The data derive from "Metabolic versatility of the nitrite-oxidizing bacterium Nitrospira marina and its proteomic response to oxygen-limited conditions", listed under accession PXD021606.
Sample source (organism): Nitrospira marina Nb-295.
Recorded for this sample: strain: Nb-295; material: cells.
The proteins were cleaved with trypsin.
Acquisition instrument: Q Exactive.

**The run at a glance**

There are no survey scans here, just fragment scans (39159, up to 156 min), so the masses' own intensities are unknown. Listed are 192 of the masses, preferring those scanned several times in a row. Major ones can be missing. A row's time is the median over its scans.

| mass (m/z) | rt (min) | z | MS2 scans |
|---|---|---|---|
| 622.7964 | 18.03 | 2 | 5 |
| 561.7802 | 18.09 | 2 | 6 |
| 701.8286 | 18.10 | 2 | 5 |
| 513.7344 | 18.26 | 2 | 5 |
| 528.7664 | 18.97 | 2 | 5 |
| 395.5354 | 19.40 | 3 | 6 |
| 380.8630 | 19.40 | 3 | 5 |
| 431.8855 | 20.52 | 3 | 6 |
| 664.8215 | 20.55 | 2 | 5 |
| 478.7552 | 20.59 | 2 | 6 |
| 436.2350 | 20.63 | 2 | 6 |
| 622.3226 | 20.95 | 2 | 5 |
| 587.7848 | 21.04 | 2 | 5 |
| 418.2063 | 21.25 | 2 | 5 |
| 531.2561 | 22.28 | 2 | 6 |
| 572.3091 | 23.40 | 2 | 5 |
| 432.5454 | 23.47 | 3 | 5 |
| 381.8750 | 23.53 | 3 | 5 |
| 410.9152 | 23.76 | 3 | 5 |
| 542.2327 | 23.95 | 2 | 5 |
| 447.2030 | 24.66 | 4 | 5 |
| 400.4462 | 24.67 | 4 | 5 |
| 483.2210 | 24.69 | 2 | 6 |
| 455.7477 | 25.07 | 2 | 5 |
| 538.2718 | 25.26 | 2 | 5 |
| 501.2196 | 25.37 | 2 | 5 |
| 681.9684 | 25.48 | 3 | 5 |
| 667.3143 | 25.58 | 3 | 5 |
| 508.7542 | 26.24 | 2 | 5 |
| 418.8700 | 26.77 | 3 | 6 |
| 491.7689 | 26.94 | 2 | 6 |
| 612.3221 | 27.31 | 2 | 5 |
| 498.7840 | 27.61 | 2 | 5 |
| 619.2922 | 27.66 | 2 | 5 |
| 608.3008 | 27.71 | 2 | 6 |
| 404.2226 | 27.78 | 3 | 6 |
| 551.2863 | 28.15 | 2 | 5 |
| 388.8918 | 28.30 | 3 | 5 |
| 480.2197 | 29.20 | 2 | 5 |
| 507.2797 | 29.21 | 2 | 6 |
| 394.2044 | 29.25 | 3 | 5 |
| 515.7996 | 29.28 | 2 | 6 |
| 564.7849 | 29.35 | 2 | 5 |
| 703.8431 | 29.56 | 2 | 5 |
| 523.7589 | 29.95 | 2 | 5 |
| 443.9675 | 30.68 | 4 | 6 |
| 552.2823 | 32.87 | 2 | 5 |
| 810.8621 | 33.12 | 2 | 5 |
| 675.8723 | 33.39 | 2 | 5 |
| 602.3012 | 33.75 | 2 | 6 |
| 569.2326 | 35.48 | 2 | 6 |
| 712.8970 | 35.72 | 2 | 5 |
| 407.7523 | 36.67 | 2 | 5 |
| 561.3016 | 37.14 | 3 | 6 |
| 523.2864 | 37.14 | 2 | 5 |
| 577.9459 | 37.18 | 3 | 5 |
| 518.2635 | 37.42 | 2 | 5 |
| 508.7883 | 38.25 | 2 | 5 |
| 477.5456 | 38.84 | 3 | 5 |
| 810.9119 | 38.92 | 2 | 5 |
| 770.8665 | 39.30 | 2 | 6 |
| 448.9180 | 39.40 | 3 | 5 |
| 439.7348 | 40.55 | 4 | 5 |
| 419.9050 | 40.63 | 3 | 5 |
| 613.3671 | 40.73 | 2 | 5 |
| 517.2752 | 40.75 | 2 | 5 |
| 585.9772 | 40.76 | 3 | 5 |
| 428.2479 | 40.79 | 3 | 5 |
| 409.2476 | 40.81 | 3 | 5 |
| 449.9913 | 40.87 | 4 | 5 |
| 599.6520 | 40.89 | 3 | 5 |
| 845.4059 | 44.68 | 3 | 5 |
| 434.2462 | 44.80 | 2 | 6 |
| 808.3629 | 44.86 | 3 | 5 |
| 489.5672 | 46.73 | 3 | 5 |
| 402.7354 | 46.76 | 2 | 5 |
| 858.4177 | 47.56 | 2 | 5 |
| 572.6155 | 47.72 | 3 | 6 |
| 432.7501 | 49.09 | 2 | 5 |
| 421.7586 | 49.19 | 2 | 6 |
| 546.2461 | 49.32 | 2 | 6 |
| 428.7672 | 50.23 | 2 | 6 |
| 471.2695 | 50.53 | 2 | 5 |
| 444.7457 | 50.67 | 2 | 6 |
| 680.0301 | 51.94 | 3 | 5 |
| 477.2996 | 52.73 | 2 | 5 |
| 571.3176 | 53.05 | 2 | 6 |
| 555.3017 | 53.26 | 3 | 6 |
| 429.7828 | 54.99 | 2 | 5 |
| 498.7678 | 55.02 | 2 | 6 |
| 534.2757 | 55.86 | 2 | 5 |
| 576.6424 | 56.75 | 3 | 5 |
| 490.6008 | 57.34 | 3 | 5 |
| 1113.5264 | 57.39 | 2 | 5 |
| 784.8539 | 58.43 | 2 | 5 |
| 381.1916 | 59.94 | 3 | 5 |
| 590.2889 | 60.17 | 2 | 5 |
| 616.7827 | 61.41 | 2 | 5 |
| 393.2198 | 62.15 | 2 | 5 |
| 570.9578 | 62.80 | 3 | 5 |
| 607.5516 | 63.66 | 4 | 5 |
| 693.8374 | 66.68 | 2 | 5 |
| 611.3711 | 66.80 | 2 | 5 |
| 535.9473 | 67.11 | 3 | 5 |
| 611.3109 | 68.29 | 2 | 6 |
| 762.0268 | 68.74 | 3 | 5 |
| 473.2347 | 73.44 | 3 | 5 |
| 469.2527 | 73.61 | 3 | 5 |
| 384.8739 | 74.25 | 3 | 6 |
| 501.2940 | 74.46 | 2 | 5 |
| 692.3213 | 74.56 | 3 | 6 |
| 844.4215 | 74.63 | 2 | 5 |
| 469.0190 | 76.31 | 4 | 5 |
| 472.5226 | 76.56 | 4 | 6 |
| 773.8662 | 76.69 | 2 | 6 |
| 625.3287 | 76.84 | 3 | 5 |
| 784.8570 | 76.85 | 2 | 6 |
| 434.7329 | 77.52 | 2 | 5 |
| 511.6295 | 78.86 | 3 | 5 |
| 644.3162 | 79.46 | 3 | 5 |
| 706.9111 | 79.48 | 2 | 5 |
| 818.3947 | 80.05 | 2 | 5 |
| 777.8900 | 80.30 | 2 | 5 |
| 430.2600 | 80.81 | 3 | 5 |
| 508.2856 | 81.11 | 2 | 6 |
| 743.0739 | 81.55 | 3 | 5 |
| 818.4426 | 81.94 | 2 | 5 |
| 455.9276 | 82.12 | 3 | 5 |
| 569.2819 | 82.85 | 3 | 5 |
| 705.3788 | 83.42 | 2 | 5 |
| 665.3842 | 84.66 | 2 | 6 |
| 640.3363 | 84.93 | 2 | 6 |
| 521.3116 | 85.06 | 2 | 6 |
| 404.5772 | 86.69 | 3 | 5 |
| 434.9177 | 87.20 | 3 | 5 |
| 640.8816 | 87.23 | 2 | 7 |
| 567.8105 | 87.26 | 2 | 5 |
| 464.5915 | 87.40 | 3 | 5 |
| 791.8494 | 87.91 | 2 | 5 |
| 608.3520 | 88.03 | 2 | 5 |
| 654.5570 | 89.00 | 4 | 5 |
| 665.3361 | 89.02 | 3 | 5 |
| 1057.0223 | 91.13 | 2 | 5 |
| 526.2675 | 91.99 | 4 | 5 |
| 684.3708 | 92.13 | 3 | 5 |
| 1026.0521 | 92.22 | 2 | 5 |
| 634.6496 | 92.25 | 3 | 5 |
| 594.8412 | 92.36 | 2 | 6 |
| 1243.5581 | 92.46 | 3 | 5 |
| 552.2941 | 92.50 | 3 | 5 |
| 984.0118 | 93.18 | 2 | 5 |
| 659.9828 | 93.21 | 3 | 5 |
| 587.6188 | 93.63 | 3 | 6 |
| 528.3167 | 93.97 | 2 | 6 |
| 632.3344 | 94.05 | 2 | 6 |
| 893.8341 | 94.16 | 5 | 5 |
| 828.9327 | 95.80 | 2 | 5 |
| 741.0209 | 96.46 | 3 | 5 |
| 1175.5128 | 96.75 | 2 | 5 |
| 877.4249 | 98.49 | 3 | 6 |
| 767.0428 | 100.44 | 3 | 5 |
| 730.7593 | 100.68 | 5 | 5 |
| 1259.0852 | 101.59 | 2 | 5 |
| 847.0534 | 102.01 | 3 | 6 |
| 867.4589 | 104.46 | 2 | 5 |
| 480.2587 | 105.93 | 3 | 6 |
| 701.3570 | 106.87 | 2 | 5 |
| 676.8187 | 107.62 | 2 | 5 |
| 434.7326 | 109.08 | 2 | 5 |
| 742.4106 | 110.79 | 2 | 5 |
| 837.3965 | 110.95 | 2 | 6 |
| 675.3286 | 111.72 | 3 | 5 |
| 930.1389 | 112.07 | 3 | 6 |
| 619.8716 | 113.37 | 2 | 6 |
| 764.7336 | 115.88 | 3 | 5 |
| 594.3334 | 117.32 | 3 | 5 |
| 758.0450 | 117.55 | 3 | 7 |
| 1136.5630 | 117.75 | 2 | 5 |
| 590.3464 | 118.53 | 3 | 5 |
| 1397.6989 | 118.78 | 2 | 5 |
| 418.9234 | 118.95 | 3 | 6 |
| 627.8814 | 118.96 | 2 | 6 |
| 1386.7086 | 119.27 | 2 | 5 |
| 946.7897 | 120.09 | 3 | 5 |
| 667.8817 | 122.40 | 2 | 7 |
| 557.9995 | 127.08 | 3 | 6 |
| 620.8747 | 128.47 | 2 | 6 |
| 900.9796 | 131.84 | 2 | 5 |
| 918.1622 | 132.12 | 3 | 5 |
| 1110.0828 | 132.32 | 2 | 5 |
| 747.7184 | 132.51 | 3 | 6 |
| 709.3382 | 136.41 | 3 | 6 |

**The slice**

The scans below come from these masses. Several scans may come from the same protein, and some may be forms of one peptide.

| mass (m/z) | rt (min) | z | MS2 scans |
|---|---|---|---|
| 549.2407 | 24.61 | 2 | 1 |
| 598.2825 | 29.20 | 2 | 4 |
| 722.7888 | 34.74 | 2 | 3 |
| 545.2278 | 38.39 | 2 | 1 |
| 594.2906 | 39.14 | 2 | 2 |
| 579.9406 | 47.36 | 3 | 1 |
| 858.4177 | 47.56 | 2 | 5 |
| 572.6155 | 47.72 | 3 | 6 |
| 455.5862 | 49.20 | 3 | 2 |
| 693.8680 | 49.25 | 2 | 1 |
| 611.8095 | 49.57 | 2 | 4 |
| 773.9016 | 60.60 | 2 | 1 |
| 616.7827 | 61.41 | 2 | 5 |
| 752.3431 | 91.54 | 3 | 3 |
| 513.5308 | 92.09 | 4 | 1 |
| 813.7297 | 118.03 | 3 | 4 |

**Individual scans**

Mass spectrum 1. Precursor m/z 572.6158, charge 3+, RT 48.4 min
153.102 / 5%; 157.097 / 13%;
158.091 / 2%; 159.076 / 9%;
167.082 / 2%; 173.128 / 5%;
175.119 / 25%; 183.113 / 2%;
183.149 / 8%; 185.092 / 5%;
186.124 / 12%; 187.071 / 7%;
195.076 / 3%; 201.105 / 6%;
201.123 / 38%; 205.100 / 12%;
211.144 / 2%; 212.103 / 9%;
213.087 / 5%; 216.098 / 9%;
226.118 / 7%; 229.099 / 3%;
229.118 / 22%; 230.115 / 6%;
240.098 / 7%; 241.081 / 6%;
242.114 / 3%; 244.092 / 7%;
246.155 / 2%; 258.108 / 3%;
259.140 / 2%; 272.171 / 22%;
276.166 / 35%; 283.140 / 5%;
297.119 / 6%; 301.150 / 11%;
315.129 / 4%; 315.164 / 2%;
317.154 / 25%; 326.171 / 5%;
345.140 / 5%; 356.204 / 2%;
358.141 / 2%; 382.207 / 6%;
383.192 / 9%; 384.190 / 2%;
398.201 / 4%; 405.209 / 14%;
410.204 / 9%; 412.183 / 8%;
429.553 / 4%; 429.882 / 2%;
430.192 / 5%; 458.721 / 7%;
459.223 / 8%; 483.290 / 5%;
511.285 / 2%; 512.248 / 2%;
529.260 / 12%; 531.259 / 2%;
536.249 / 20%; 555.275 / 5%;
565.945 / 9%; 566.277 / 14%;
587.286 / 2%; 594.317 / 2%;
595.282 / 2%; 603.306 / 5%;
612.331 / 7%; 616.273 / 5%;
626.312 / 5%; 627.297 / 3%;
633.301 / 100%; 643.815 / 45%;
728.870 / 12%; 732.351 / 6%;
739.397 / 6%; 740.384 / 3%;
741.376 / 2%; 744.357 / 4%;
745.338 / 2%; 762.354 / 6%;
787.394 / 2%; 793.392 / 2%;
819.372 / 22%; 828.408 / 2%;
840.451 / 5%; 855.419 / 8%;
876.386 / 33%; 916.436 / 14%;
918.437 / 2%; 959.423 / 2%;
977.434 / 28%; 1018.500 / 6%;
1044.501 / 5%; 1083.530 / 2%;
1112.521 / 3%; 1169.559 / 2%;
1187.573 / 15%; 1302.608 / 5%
Fragment assignments: 158.09 = y1-NH3, 159.08 = internal TG, 175.12 = y1, 183.15 = internal PL-CO, 185.09 = internal DP-CO, 186.12 = internal GK, 187.07 = internal EG, 201.11 = internal PM-CO, 201.12 = a2, 211.14 = internal PL, 213.09 = internal DP, 216.10 = internal TGG, 229.10 = internal PM, 229.12 = b2, 244.09 = internal GGE, 259.14 = y2-NH3, 276.17 = y2, 301.15 = internal GKD, 315.16 = internal EGK, 317.15 = y5 2+, 326.17 = internal DPL, 345.14 = internal TGGE, 358.14 = internal EPM, 398.20 = internal GKDP, 405.21 = y3, 430.19 = internal EGKD, 529.26 = b5, 536.25 = y4, 555.28 = internal PLTGGE, 616.27 = y5-NH3, 626.31 = b6, 633.30 = y5, 739.40 = b7, 744.36 = y14 2+, 819.37 = y7, 840.45 = b8, 876.39 = y8, 959.42 = y9-H2O, 977.43 = y9, 1083.53 = b11, 1169.56 = y11-H2O, 1187.57 = y11, 1302.61 = y12
Proposed peptides: {"VEGKDPLTGGEPMETR": 0.99}
Protein: Nitrite oxidoreductase beta subunit (nxrB, U6BKS5, Nitrospira marina)

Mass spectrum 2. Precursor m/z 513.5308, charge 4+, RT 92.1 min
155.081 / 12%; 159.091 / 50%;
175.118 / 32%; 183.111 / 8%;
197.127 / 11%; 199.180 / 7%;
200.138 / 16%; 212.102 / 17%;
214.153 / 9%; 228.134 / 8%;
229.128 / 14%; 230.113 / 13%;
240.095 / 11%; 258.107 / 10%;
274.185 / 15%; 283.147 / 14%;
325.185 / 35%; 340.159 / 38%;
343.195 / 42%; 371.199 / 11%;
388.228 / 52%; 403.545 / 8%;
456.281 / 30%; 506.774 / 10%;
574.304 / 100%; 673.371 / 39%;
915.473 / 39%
Fragment assignments: 155.08 = internal PG, 159.09 = W immonium, 175.12 = y1, 197.13 = b2-H2O, 200.14 = internal QV-CO, 212.10 = internal NP, 228.13 = internal QV, 230.11 = internal TQ, 240.10 = internal EQ-H2O, 258.11 = internal EQ, 274.19 = y2, 325.19 = b3-H2O, 340.16 = internal PGGQ, 343.20 = b3, 371.20 = y3-NH3, 388.23 = y3, 456.28 = b4, 574.30 = y4, 673.37 = y5, 915.47 = y8
Proposed peptides: {"ITQLIEQVNPGGQVWNVR": 0.99}
Protein: Nitrite oxidoreductase beta subunit (nxrB, U6BKS5, Nitrospira marina)

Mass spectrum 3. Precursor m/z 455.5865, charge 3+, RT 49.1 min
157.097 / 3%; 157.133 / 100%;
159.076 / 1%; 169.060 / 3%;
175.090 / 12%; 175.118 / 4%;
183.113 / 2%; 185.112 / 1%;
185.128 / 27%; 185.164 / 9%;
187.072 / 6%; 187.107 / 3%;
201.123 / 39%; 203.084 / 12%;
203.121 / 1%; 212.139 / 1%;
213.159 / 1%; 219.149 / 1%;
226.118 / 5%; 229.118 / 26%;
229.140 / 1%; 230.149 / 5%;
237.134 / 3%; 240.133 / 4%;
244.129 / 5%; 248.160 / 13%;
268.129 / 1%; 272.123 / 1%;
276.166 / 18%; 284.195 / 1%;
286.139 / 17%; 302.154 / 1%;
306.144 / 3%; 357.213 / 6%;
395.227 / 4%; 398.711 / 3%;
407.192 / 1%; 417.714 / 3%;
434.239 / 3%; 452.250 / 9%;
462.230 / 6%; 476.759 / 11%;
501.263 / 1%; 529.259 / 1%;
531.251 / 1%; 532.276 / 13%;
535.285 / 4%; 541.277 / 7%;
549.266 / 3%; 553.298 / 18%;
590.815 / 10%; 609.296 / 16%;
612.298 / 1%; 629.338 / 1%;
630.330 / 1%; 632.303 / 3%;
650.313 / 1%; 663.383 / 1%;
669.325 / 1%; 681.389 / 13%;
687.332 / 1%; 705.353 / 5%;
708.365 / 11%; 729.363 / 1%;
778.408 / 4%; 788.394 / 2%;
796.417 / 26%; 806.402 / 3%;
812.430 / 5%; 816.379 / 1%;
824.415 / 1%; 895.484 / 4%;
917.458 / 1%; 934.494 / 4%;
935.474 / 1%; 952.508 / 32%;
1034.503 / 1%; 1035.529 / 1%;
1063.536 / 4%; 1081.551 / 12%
Fragment assignments: 157.10 = internal GV, 157.13 = a2, 159.08 = internal TG, 169.06 = internal EG-H2O, 185.13 = b2, 185.16 = internal IV-CO, 187.07 = internal EG, 201.12 = internal VE-CO, 213.16 = internal IV, 229.12 = internal VE, 230.15 = y2-H2O, 244.13 = internal DK, 248.16 = y2, 268.13 = internal VEG-H2O, 272.12 = internal GVD, 284.20 = b3, 286.14 = internal VEG, 306.14 = internal TGF, 395.23 = y3, 398.71 = y7 2+, 407.19 = internal TGFT, 434.24 = y4-H2O, 452.25 = y4, 476.76 = y9 2+, 532.28 = y10-H2O 2+, 535.29 = y5-H2O, 541.28 = y10 2+, 553.30 = y5, 590.82 = y11 2+, 663.38 = y6-H2O, 681.39 = y6, 778.41 = y7-H2O, 796.42 = y7, 895.48 = y8, 934.49 = y9-H2O, 935.47 = y9-NH3, 952.51 = y9, 1063.54 = y10-H2O, 1081.55 = y10
Proposed peptides: {"AIVEGVDKTGFTK": 0.99}
Protein: Nitrite oxidoreductase beta subunit (nxrB, U6BKS5, Nitrospira marina)

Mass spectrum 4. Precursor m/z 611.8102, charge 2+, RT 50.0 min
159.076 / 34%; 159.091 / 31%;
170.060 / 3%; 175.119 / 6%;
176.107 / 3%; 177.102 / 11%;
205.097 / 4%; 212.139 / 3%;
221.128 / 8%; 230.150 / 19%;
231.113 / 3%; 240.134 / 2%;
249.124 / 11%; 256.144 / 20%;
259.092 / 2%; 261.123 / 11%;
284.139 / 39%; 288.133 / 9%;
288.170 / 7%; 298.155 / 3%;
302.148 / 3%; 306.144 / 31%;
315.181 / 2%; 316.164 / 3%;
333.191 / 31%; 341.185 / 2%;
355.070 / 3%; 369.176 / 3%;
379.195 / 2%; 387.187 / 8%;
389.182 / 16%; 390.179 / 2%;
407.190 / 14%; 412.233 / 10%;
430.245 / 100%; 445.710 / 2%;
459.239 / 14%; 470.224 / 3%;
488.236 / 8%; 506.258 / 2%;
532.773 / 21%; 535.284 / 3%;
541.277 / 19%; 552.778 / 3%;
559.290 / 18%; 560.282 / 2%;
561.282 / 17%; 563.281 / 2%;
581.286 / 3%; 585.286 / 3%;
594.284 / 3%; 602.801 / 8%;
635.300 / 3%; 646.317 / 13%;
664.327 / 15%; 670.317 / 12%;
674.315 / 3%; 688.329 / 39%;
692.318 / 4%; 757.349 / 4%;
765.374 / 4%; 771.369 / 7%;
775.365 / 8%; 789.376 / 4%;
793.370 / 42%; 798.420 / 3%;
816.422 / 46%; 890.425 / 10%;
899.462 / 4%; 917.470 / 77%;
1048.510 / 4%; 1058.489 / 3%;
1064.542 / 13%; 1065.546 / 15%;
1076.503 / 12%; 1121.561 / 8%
Fragment assignments: 159.08 = b2, 159.09 = W immonium, 177.10 = internal GF-CO, 205.10 = internal GF, 212.14 = internal TK-H2O, 221.13 = internal FT-CO, 230.15 = internal TK, 231.11 = internal FT-H2O, 249.12 = internal FT, 256.14 = internal PW-CO, 259.09 = internal EE, 284.14 = internal PW, 288.13 = b3-H2O, 306.14 = b3, 315.18 = y2-H2O, 316.16 = y2-NH3, 333.19 = y2, 369.18 = internal KEE-H2O, 379.20 = a4, 387.19 = internal KEE, 389.18 = b4-H2O, 407.19 = b4, 412.23 = y3-H2O, 430.25 = y3, 459.24 = y7 2+, 488.24 = internal TKEE, 506.26 = internal FTKE, 532.77 = y8 2+, 535.28 = b5, 541.28 = y4-H2O, 559.29 = y4, 561.28 = y9 2+, 602.80 = prec-H2O 2+, 646.32 = b6-H2O, 664.33 = b6, 670.32 = y5-H2O, 688.33 = y5, 765.37 = a7, 775.37 = b7-H2O, 793.37 = b7, 798.42 = y6-H2O, 816.42 = y6, 890.43 = b8, 899.46 = y7-H2O, 917.47 = y7, 1048.51 = a9, 1058.49 = b9-H2O, 1064.54 = y8, 1065.55 = y8 13C, 1076.50 = b9, 1121.56 = y9
Proposed peptides: {"TGFTKEEPWK": 0.99}
Protein: Nitrite oxidoreductase beta subunit (nxrB, U6BKS5, Nitrospira marina)

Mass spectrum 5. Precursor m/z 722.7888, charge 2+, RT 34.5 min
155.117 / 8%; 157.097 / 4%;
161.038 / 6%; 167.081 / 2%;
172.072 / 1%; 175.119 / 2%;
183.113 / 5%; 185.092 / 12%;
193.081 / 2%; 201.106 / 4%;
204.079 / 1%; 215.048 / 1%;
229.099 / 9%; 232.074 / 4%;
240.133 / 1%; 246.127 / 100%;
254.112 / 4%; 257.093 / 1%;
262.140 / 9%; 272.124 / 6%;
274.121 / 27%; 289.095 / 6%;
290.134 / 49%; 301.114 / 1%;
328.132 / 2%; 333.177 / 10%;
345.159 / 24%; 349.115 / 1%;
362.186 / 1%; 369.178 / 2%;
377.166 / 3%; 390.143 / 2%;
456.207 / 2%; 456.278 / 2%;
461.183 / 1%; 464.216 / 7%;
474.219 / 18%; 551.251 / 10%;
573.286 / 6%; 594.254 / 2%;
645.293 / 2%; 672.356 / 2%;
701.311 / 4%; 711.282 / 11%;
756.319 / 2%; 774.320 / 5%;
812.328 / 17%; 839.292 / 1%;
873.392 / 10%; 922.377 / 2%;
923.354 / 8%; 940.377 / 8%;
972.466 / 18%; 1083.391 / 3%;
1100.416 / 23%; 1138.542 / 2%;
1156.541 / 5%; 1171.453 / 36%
Fragment assignments: 204.08 = internal AC(+57.02)-CO, 232.07 = internal AC(+57.02), 246.13 = a2, 262.14 = y2, 274.12 = b2, 289.10 = internal C(+57.02)Q, 333.18 = y3, 345.16 = b3, 349.12 = internal TC(+57.02)S, 390.14 = internal C(+57.02)QT, 461.18 = internal AC(+57.02)QT, 464.22 = y4, 551.25 = y5, 711.28 = y6, 812.33 = y7, 922.38 = y8-H2O, 923.35 = y8-NH3, 940.38 = y8, 1083.39 = y9-NH3, 1100.42 = y9, 1171.45 = y10
Proposed peptides: {"C(+57.02)LAC(+57.02)QTC(+57.02)SMADK": 0.99}
Protein: Nitrite oxidoreductase beta subunit (nxrB, U6BKS5, Nitrospira marina)

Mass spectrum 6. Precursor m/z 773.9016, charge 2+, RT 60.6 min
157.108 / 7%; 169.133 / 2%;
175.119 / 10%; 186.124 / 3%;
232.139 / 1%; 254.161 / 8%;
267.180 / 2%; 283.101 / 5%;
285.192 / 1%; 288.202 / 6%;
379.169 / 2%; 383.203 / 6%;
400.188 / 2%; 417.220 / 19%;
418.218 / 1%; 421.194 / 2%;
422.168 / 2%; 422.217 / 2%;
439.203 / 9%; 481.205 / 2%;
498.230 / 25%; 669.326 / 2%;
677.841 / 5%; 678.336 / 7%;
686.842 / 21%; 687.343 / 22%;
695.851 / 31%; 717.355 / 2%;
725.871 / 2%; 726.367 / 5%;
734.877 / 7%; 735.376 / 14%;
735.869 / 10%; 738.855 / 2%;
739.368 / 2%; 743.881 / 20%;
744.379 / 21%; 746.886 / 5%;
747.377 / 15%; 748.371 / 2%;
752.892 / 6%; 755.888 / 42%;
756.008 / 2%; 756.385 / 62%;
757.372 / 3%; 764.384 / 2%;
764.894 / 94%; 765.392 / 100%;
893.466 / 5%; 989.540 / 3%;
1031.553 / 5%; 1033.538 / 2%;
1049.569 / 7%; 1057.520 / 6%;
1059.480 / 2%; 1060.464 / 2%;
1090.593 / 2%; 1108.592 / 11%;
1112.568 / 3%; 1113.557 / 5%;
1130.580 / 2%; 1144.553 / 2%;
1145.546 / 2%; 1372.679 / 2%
Fragment assignments: 157.11 = y1-H2O, 175.12 = y1, 254.16 = b2, 383.20 = b3, 417.22 = y3, 481.21 = b4-NH3, 498.23 = b4, 677.84 = b12-H2O 2+, 678.34 = b12-NH3 2+, 686.84 = b12 2+, 687.34 = b12 2+ 13C, 695.85 = y12 2+, 764.89 = prec-H2O 2+, 765.39 = prec-NH3 2+, 1031.55 = y9-H2O, 1049.57 = y9, 1112.57 = b10-H2O, 1113.56 = b10-NH3, 1130.58 = b10, 1372.68 = b12
Proposed peptides: {"RPEDGIVLIDQNR, carrying a sodium ion in place of a proton (+21.982 Da) at an undetermined site": 0.90}
Protein: Nitrite oxidoreductase beta subunit (nxrB, U6BKS5, Nitrospira marina)

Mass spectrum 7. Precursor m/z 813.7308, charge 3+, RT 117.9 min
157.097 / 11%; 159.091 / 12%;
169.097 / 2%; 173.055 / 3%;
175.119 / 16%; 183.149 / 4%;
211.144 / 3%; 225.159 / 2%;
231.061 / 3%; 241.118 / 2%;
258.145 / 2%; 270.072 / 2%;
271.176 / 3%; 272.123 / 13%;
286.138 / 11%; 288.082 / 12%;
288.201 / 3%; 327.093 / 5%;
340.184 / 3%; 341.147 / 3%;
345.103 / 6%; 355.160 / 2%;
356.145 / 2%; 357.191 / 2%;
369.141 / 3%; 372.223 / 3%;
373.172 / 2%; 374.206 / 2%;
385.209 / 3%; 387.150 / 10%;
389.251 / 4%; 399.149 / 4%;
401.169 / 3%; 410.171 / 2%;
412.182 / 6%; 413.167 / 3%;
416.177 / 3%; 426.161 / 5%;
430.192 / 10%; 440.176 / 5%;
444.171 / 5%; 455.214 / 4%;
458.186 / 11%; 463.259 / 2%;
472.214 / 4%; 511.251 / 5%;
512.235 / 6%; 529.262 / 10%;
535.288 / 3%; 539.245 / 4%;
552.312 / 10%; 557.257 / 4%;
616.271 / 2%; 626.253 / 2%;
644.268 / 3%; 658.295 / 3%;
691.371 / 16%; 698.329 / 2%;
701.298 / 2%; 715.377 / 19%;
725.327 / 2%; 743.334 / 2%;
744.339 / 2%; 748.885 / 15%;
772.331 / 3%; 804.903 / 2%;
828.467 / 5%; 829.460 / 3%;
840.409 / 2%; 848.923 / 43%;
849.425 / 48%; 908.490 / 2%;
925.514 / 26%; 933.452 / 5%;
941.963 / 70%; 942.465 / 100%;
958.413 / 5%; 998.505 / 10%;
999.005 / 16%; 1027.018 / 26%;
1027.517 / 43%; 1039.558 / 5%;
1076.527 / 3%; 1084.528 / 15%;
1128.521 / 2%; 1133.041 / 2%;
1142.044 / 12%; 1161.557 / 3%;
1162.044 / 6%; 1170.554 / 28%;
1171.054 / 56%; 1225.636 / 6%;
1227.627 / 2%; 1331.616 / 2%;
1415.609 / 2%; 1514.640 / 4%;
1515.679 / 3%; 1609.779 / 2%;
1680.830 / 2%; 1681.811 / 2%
Fragment assignments: 157.10 = b2, 159.09 = W immonium, 173.06 = internal GD, 175.12 = y1, 183.15 = internal PL-CO, 211.14 = internal PL, 231.06 = internal DD, 271.18 = y2-NH3, 272.12 = b3, 286.14 = internal DGL, 288.08 = internal GDD, 288.20 = y2, 345.10 = internal GDDG, 357.19 = internal GLW, 369.14 = b4-H2O, 372.22 = y3-NH3, 374.21 = internal PLY, 387.15 = b4, 389.25 = y3, 401.17 = internal DDGL, 416.18 = a5, 426.16 = b5-H2O, 444.17 = b5, 463.26 = y7 2+, 472.21 = internal AEDR, 529.26 = a6, 535.29 = y4-NH3, 539.25 = b6-H2O, 552.31 = y4, 557.26 = b6, 691.37 = y10 2+, 715.38 = y5, 725.33 = b7-H2O, 743.33 = b7, 748.89 = y11 2+, 828.47 = y6, 840.41 = y13-NH3 2+, 848.92 = y13 2+, 849.43 = y13 2+ 13C, 908.49 = y7-NH3, 925.51 = y7, 933.45 = y14-NH3 2+, 941.96 = y14 2+, 942.47 = y14 2+ 13C, 998.51 = y15 2+, 999.01 = y15 2+ 13C, 1027.02 = y16 2+, 1027.52 = y16 2+ 13C, 1039.56 = y8, 1084.53 = y17 2+, 1133.04 = b19 2+, 1142.04 = y18 2+, 1161.56 = y19-H2O 2+, 1162.04 = y19-NH3 2+, 1170.55 = y19 2+, 1171.05 = y19 2+ 13C, 1225.64 = y9
Proposed peptides: {"VGDDGLWAEDRWNPLYYTIR": 0.99}
Protein: a variant or close relative of Nitrite oxidoreductase beta subunit (nxrB, U6BKS5, Nitrospira marina)

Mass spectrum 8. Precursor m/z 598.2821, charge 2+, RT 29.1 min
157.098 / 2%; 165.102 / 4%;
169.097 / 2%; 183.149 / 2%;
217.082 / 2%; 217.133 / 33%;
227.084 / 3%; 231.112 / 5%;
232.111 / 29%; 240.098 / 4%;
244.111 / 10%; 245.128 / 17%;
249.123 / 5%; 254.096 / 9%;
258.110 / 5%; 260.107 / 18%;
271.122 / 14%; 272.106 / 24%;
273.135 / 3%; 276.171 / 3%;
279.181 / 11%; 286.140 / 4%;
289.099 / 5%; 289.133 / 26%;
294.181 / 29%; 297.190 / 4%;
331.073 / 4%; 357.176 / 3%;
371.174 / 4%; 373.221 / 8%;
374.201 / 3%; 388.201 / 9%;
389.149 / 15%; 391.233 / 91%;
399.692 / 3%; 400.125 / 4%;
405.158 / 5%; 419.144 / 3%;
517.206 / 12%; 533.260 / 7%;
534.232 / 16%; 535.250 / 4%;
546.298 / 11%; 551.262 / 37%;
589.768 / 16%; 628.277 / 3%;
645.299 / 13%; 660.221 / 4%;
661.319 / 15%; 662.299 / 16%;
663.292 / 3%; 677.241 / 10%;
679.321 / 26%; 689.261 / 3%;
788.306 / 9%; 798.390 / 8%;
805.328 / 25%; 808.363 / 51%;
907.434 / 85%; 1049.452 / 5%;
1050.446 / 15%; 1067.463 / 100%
Fragment assignments: 217.13 = internal PF-CO, 232.11 = internal C(+57.02)V-CO, 240.10 = internal EQ-H2O, 245.13 = internal PF, 258.11 = internal EQ, 260.11 = internal C(+57.02)V, 271.12 = b2-H2O, 272.11 = b2-NH3, 276.17 = y2-H2O, 289.13 = b2, 294.18 = y2, 357.18 = internal VEQ, 371.17 = b3-NH3, 373.22 = y3-H2O, 388.20 = b3, 389.15 = internal C(+57.02)VE, 391.23 = y3, 405.16 = internal C(+57.02)PF, 517.21 = internal C(+57.02)VEQ, 534.23 = y8 2+, 551.26 = y4, 589.77 = prec-NH3 2+, 628.28 = b5-NH3, 645.30 = b5, 662.30 = y5-NH3, 679.32 = y5, 788.31 = b6-NH3, 805.33 = b6, 808.36 = y6, 907.43 = y7, 1049.45 = b8, 1050.45 = y8-NH3, 1067.46 = y8
Proposed peptides: {"KC(+57.02)VEQC(+57.02)PFK": 0.99}
Protein: a variant or close relative of Nitrite oxidoreductase beta subunit (nxrB, U6BKS5, Nitrospira marina)

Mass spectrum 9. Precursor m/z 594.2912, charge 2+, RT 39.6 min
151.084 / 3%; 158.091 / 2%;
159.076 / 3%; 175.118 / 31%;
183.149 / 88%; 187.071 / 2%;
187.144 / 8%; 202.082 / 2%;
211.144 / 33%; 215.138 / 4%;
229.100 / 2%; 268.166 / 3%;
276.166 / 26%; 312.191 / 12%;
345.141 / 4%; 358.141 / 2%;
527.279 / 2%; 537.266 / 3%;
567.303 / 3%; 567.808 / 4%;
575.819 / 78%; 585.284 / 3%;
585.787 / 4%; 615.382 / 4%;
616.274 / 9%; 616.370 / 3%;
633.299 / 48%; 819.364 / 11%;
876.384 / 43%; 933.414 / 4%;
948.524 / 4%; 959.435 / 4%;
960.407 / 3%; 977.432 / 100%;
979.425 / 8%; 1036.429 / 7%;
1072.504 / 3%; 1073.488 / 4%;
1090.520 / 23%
Against scan 1, the neutral mass is about 528.26 Da lighter. Shared peaks include that scan's y1, y2, y5, y7, y8 and y9. Moved by the same mass: that scan's b7 to 211.14 (b2 here), b8 to 312.19 (b3 here).
Fragment assignments: 158.09 = y1-NH3, 159.08 = internal TG, 175.12 = y1, 183.15 = a2, 187.07 = internal GE, 187.14 = internal LT-CO, 211.14 = b2, 215.14 = internal LT, 229.10 = internal PM, 276.17 = y2, 312.19 = b3, 345.14 = internal TGGE, 358.14 = internal EPM, 537.27 = b6-H2O, 585.28 = prec-H2O 2+, 616.27 = y5-NH3, 633.30 = y5, 819.36 = y7, 876.38 = y8, 960.41 = y9-NH3, 977.43 = y9, 1072.50 = y10-H2O, 1073.49 = y10-NH3, 1090.52 = y10
Proposed peptides: {"PLTGGEPMETR": 0.99}
Protein: Nitrite oxidoreductase beta subunit (nxrB, U6BKS5, Nitrospira marina)

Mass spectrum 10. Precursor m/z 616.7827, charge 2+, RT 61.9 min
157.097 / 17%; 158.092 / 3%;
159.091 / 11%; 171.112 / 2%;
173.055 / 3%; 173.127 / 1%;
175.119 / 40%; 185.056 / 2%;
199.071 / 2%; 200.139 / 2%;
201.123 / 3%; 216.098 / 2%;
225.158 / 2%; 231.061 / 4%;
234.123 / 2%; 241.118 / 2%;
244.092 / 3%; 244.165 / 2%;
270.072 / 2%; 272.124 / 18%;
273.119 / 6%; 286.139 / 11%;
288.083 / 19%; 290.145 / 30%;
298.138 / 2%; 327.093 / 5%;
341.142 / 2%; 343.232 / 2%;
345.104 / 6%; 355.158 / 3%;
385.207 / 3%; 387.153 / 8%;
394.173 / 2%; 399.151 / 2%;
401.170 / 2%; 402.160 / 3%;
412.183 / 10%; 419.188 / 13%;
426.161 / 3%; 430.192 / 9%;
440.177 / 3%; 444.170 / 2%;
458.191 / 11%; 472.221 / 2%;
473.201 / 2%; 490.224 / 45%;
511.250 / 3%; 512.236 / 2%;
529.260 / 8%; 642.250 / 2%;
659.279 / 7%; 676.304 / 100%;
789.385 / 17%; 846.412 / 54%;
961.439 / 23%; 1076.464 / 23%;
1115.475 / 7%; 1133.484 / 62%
Relative to scan 7, the neutral mass is about 1206.62 Da lighter. The peaks in common include that scan's b2, b3, b4, b5 and y1.
Fragment assignments: 157.10 = b2, 158.09 = y1-NH3, 159.09 = W immonium, 171.11 = internal GL, 173.06 = internal GD, 175.12 = y1, 231.06 = internal DD, 272.12 = b3, 273.12 = y2-NH3, 286.14 = internal DGL, 288.08 = internal GDD, 290.15 = y2, 345.10 = internal GDDG, 387.15 = b4, 402.16 = y3-NH3, 419.19 = y3, 426.16 = b5-H2O, 444.17 = b5, 472.22 = internal DGLW, 473.20 = y4-NH3, 490.22 = y4, 659.28 = y5-NH3, 676.30 = y5, 789.39 = y6, 846.41 = y7, 961.44 = y8, 1076.46 = y9, 1115.48 = y10-H2O, 1133.48 = y10
Proposed peptides: {"VGDDGLWAEDR": 0.99}
Protein: a variant or close relative of Nitrite oxidoreductase beta subunit (nxrB, U6BKS5, Nitrospira marina)

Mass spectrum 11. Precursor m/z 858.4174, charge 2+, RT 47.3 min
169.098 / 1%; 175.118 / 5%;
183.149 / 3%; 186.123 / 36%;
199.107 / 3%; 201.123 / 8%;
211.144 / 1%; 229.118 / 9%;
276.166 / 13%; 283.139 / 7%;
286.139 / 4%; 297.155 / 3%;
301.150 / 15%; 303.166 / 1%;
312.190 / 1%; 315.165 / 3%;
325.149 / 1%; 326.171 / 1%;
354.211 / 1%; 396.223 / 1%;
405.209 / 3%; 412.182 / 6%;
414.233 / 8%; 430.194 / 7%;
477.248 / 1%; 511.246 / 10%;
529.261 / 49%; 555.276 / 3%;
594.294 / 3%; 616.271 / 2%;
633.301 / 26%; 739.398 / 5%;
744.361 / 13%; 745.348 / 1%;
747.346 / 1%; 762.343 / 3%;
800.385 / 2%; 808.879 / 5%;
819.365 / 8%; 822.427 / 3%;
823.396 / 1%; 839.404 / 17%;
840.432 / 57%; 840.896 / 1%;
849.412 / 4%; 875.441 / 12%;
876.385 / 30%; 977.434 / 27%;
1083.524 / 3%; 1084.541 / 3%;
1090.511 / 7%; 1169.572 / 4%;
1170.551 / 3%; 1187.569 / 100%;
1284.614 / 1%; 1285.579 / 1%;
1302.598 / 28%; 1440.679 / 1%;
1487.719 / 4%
Same neutral mass as scan 1, at another charge. Recurring here: scan 1's y3, y5, y7, y8, y9, y11, y12 and y14 2+.
Fragment assignments: 175.12 = y1, 183.15 = internal PL-CO, 186.12 = internal GK, 201.12 = a2, 211.14 = internal PL, 229.12 = b2, 276.17 = y2, 286.14 = b3, 297.16 = internal EGK-H2O, 301.15 = internal GKD, 312.19 = internal PLT, 315.17 = internal EGK, 326.17 = internal DPL, 396.22 = b4-H2O, 405.21 = y3, 414.23 = b4, 430.19 = internal EGKD, 511.25 = b5-H2O, 529.26 = b5, 555.28 = internal PLTGGE, 594.29 = y11 2+, 616.27 = y5-NH3, 633.30 = y5, 739.40 = b7, 744.36 = y14 2+, 762.34 = y6, 808.88 = y15 2+, 819.37 = y7, 822.43 = b8-H2O, 849.41 = prec-H2O 2+, 876.39 = y8, 977.43 = y9, 1083.52 = b11, 1090.51 = y10, 1169.57 = y11-H2O, 1170.55 = y11-NH3, 1187.57 = y11, 1285.58 = y12-NH3, 1302.60 = y12, 1440.68 = b14, 1487.72 = y14
Proposed peptides: {"VEGKDPLTGGEPMETR": 0.99}
Protein: Nitrite oxidoreductase beta subunit (nxrB, U6BKS5, Nitrospira marina)

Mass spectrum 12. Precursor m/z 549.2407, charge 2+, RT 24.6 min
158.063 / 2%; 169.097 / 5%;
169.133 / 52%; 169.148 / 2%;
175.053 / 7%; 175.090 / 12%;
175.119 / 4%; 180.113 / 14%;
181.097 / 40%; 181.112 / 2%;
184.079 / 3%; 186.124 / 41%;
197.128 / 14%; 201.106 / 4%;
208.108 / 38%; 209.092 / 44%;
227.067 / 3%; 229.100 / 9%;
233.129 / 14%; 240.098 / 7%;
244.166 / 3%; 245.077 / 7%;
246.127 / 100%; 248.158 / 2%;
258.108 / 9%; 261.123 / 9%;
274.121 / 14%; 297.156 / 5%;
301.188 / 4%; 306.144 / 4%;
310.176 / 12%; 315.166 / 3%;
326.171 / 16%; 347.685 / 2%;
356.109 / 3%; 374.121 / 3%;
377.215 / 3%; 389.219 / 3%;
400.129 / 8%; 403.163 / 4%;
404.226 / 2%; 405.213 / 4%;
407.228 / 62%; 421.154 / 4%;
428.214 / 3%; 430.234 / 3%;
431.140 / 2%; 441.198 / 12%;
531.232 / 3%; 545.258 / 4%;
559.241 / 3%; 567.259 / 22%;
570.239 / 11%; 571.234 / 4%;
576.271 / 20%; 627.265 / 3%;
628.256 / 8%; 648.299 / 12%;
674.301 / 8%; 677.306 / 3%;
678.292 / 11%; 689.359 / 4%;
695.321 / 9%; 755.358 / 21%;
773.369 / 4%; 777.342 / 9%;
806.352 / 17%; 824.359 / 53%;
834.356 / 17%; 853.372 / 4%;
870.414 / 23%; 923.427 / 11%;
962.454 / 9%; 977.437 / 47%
Fragment assignments: 246.13 = a2, 274.12 = b2, 310.18 = y2, 389.22 = y3-H2O, 403.16 = b3, 407.23 = y3, 421.15 = internal C(+57.02)PY, 567.26 = y4, 678.29 = y5-NH3, 695.32 = y5, 806.35 = y6-H2O, 824.36 = y6, 923.43 = y7
Proposed peptides: {"C(+71.04)VEQC(+57.02)PYK": 0.90}
Protein: Nitrite oxidoreductase beta subunit (nxrB, U6BKS5, Nitrospira marina)

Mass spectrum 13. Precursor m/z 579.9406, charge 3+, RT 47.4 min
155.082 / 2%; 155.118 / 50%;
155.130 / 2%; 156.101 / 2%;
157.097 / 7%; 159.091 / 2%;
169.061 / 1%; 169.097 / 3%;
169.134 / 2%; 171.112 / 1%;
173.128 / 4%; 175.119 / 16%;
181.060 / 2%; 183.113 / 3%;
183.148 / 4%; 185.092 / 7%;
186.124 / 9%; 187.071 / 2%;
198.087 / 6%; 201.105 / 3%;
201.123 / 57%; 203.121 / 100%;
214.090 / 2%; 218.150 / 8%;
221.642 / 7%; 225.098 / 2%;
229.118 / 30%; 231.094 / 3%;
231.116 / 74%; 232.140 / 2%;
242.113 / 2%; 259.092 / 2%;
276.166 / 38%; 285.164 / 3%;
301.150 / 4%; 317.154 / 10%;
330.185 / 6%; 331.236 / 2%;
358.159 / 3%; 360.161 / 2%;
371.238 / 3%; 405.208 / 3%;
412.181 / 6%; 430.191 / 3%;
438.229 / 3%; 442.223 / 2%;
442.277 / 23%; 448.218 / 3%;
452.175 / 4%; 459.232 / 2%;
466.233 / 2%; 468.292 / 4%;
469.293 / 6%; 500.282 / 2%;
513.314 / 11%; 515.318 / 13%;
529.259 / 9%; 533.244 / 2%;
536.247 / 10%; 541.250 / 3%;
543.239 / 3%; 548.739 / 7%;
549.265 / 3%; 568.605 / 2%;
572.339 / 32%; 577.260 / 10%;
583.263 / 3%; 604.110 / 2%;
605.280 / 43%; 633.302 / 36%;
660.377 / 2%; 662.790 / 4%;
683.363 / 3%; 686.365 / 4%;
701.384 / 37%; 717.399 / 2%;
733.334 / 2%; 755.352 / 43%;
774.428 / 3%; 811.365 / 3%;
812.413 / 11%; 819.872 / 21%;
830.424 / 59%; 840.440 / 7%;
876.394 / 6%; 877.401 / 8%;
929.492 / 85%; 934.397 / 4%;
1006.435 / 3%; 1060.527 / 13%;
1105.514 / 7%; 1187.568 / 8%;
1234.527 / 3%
Against scan 1, the neutral mass is about 21.97 Da heavier. The peaks in common include that scan's b5, b8, y1, y2, y3, y4, y5 and y5 2+. Moved by the same mass, divided by the ion's charge: scan 1's b11 to 1105.51, y14 2+ to 755.35.
Fragment assignments: 175.12 = y1, 201.12 = a2, 229.12 = b2, 276.17 = y2, 301.15 = internal GKD, 317.15 = y5 2+, 405.21 = y3, 430.19 = internal EGKD, 529.26 = b5, 536.25 = y4, 577.26 = internal PLTGGE(+21.98), 605.28 = y11 2+, 633.30 = y5, 662.79 = y12 2+, 755.35 = y14 2+, 811.37 = y15-NH3 2+, 819.87 = y15 2+, 840.44 = b8, 1105.51 = b11
Proposed peptides: {"VEGKDPLTGGEPMETR, carrying a sodium ion in place of a proton (+21.982 Da) at an undetermined site": 0.90}
Protein: Nitrite oxidoreductase beta subunit (nxrB, U6BKS5, Nitrospira marina)

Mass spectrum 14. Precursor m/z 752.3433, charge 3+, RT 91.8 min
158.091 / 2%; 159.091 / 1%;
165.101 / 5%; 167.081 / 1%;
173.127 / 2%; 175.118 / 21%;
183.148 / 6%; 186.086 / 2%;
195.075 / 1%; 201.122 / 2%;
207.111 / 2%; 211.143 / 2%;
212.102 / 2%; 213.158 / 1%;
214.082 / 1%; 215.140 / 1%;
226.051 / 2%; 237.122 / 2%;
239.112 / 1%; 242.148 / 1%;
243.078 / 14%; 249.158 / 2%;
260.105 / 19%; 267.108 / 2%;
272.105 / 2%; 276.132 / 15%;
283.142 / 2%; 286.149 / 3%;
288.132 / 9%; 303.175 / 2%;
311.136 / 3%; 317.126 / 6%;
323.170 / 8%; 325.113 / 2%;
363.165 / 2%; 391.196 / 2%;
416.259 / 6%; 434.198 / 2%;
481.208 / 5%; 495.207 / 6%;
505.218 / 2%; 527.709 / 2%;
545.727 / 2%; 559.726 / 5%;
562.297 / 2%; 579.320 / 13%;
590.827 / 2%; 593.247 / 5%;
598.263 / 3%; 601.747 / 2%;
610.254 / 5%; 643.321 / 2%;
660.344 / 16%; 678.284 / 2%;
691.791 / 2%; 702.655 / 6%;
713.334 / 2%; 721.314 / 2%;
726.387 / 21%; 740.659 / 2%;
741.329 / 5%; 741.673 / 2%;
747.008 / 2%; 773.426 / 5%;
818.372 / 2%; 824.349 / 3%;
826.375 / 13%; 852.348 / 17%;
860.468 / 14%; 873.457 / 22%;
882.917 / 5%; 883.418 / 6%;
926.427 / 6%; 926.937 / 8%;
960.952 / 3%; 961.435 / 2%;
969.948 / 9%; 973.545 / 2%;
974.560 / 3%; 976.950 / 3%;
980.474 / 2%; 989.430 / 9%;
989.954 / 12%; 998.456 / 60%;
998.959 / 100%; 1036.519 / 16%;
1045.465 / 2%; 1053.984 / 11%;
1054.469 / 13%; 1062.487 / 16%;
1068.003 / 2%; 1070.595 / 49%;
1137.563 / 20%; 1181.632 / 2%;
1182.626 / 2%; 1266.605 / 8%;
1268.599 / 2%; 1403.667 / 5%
Fragment assignments: 158.09 = y1-NH3, 173.13 = internal SL-CO, 175.12 = y1, 183.15 = internal LP-CO, 186.09 = internal QG, 201.12 = internal SL, 211.14 = internal LP, 239.11 = internal HE-CO, 242.15 = internal LQ, 243.08 = b2-NH3, 260.11 = b2, 267.11 = internal HE, 283.14 = internal YF-CO, 286.15 = y2-NH3, 303.18 = y2, 311.14 = internal YF, 317.13 = b3, 416.26 = y3, 495.21 = b9 2+, 559.73 = b10 2+, 562.30 = y4-NH3, 579.32 = y4, 610.25 = b11 2+, 726.39 = y5, 824.35 = a8, 826.38 = y12 2+, 852.35 = b8, 873.46 = y6, 882.92 = y13 2+, 883.42 = y13 2+ 13C, 926.43 = y14 2+, 960.95 = y15-H2O 2+, 961.44 = y15-NH3 2+, 969.95 = y15 2+, 989.95 = y16-NH3 2+, 998.46 = y16 2+, 998.96 = y16 2+ 13C, 1036.52 = y7, 1053.98 = y17-NH3 2+, 1062.49 = y17 2+, 1137.56 = y8, 1266.61 = y9, 1403.67 = y10
Proposed peptides: {"MQGSSLPEHETYFFYLQR, carrying a sodium ion in place of a proton (+21.982 Da) at an undetermined site": 0.90}
Protein: Nitrite oxidoreductase beta subunit (nxrB, U6BKS5, Nitrospira marina)

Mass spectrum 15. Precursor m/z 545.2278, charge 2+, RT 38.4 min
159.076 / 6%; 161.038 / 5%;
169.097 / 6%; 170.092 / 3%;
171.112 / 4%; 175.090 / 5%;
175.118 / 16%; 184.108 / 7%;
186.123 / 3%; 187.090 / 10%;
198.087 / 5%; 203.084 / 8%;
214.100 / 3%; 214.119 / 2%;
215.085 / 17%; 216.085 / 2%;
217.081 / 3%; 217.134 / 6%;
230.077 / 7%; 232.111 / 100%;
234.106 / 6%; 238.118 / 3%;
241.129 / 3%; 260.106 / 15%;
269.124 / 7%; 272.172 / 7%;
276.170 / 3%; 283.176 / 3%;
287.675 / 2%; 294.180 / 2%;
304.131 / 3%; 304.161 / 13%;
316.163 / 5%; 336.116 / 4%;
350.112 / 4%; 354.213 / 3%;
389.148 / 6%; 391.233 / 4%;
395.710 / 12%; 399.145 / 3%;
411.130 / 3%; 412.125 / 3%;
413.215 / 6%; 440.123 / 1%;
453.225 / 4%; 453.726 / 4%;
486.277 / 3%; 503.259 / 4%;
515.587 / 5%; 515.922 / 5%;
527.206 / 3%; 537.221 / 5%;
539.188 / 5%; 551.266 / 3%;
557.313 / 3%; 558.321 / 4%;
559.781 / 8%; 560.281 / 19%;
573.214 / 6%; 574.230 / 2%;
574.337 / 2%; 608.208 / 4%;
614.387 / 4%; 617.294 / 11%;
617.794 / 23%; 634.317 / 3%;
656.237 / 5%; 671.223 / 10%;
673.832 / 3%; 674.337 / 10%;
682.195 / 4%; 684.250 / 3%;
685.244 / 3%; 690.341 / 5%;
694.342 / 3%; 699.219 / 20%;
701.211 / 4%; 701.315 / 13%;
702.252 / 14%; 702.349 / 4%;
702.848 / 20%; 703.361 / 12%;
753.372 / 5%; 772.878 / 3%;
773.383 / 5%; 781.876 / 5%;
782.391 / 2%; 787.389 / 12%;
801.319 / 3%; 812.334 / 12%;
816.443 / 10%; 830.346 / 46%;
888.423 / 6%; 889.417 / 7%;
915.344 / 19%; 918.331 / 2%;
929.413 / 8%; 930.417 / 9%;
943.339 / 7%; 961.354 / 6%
Against scan 8, this peptide measures about 106.11 Da lighter. Shared peaks include that scan's y2, y3 and y4. Shifted by that mass: that scan's b5 to 539.19 (b4 here), b6 to 699.22 (b5 here), b8 to 943.34 (b7 here).
Fragment assignments: 232.11 = a2, 260.11 = b2, 276.17 = y2-H2O, 294.18 = y2, 391.23 = y3, 411.13 = b3, 440.12 = internal E(+21.98)QC(+57.02), 539.19 = b4, 551.27 = y4, 671.22 = a5, 682.20 = b5-NH3, 699.22 = b5, 812.33 = y6-H2O, 830.35 = y6, 915.34 = a7, 929.41 = y7, 930.42 = y7 13C, 943.34 = b7
Proposed peptides: {"C(+57.02)VEQC(+57.02)PFK with a sodium ion in place of a proton (+21.982 Da); the site is not settled": 0.90}
Protein: a variant or close relative of Nitrite oxidoreductase beta subunit (nxrB, U6BKS5, Nitrospira marina)

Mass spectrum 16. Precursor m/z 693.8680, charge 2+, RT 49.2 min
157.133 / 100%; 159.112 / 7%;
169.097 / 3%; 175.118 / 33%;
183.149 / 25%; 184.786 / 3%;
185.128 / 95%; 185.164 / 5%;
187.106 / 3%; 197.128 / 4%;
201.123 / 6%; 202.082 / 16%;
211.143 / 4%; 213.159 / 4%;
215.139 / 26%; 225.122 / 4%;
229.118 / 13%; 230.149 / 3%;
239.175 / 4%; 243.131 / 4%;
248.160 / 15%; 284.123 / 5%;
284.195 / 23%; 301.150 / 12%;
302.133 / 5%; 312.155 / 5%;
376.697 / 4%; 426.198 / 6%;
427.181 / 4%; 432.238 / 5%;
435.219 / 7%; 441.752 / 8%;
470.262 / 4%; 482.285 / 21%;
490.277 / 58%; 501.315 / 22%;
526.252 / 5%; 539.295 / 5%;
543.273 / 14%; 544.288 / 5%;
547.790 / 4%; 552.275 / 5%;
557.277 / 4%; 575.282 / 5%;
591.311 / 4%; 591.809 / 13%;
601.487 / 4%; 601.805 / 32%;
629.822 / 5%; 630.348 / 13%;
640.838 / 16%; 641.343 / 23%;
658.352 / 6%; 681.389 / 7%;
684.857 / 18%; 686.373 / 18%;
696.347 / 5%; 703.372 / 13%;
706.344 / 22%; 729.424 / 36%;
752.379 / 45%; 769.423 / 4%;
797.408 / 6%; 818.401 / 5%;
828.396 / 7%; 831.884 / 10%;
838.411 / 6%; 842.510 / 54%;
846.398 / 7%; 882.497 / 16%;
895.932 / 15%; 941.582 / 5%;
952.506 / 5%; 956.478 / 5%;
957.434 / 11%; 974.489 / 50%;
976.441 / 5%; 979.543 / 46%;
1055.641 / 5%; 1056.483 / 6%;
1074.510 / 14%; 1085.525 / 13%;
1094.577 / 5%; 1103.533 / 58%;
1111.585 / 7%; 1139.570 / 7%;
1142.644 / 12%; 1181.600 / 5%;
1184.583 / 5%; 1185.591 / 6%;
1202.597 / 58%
Relative to scan 3, this peptide measures about 21.98 Da heavier. The peaks in common include scan 3's b2, b3, y2 and y6. Shifted by that mass, divided by the ion's charge: scan 3's y7 to 818.40, y9 to 974.49, y10 to 1103.53, y10 2+ to 552.28, y11 2+ to 601.81.
Fragment assignments: 157.13 = a2, 185.13 = b2, 185.16 = internal IV-CO, 201.12 = internal VE-CO, 213.16 = internal IV, 229.12 = internal VE, 230.15 = y2-H2O, 248.16 = y2, 284.20 = b3, 435.22 = y4-NH3, 470.26 = b5, 543.27 = y10-H2O 2+, 552.28 = y10 2+, 601.81 = y11 2+, 658.35 = y12 2+, 681.39 = y6, 684.86 = prec-H2O 2+, 706.34 = b7, 818.40 = y7, 956.48 = y9-H2O, 974.49 = y9, 1085.53 = y10-H2O, 1103.53 = y10, 1139.57 = b11, 1184.58 = y11-H2O, 1185.59 = y11-NH3, 1202.60 = y11
Proposed peptides: {"AIVEGVDKTGFTK and a sodium ion in place of a proton (+21.982 Da), position not fixed by the fragments": 0.90}
Protein: Nitrite oxidoreductase beta subunit (nxrB, U6BKS5, Nitrospira marina)

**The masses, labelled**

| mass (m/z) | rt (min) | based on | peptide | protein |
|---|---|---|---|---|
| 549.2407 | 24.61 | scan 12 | C(+71.04)VEQC(+57.02)PYK | nxrB |
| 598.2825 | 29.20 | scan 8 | KC(+57.02)VEQC(+57.02)PFK | a variant or close relative of nxrB |
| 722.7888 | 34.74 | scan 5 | C(+57.02)LAC(+57.02)QTC(+57.02)SMADK | nxrB |
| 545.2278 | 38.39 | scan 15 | C(+57.02)VEQC(+57.02)PFK and a sodium ion in place of a proton (+21.982 Da), position not fixed by the fragments | a variant or close relative of nxrB |
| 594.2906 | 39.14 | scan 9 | PLTGGEPMETR | nxrB |
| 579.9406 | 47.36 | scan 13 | VEGKDPLTGGEPMETR, carrying a sodium ion in place of a proton (+21.982 Da) at an undetermined site | nxrB |
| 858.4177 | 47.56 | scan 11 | VEGKDPLTGGEPMETR | nxrB |
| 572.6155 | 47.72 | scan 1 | VEGKDPLTGGEPMETR | nxrB |
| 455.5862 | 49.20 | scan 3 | AIVEGVDKTGFTK | nxrB |
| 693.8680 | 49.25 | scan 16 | AIVEGVDKTGFTK with a sodium ion in place of a proton (+21.982 Da) (unlocalised) | nxrB |
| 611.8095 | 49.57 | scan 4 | TGFTKEEPWK | nxrB |
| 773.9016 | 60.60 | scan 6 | RPEDGIVLIDQNR + a sodium ion in place of a proton (+21.982 Da) (site open) | nxrB |
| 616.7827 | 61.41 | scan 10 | VGDDGLWAEDR | a variant or close relative of nxrB |
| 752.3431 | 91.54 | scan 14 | MQGSSLPEHETYFFYLQR and a sodium ion in place of a proton (+21.982 Da), position not fixed by the fragments | nxrB |
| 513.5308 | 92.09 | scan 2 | ITQLIEQVNPGGQVWNVR | nxrB |
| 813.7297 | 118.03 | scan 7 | VGDDGLWAEDRWNPLYYTIR | a variant or close relative of nxrB |

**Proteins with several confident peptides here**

- Scans 1, 2, 3, 4, 5, 6, 7, 8, 9, 10, 11, 12, 13, 14, 15 and 16: 13 peptides of Nitrite oxidoreductase beta subunit (nxrB, U6BKS5, Nitrospira marina) or of its close relatives.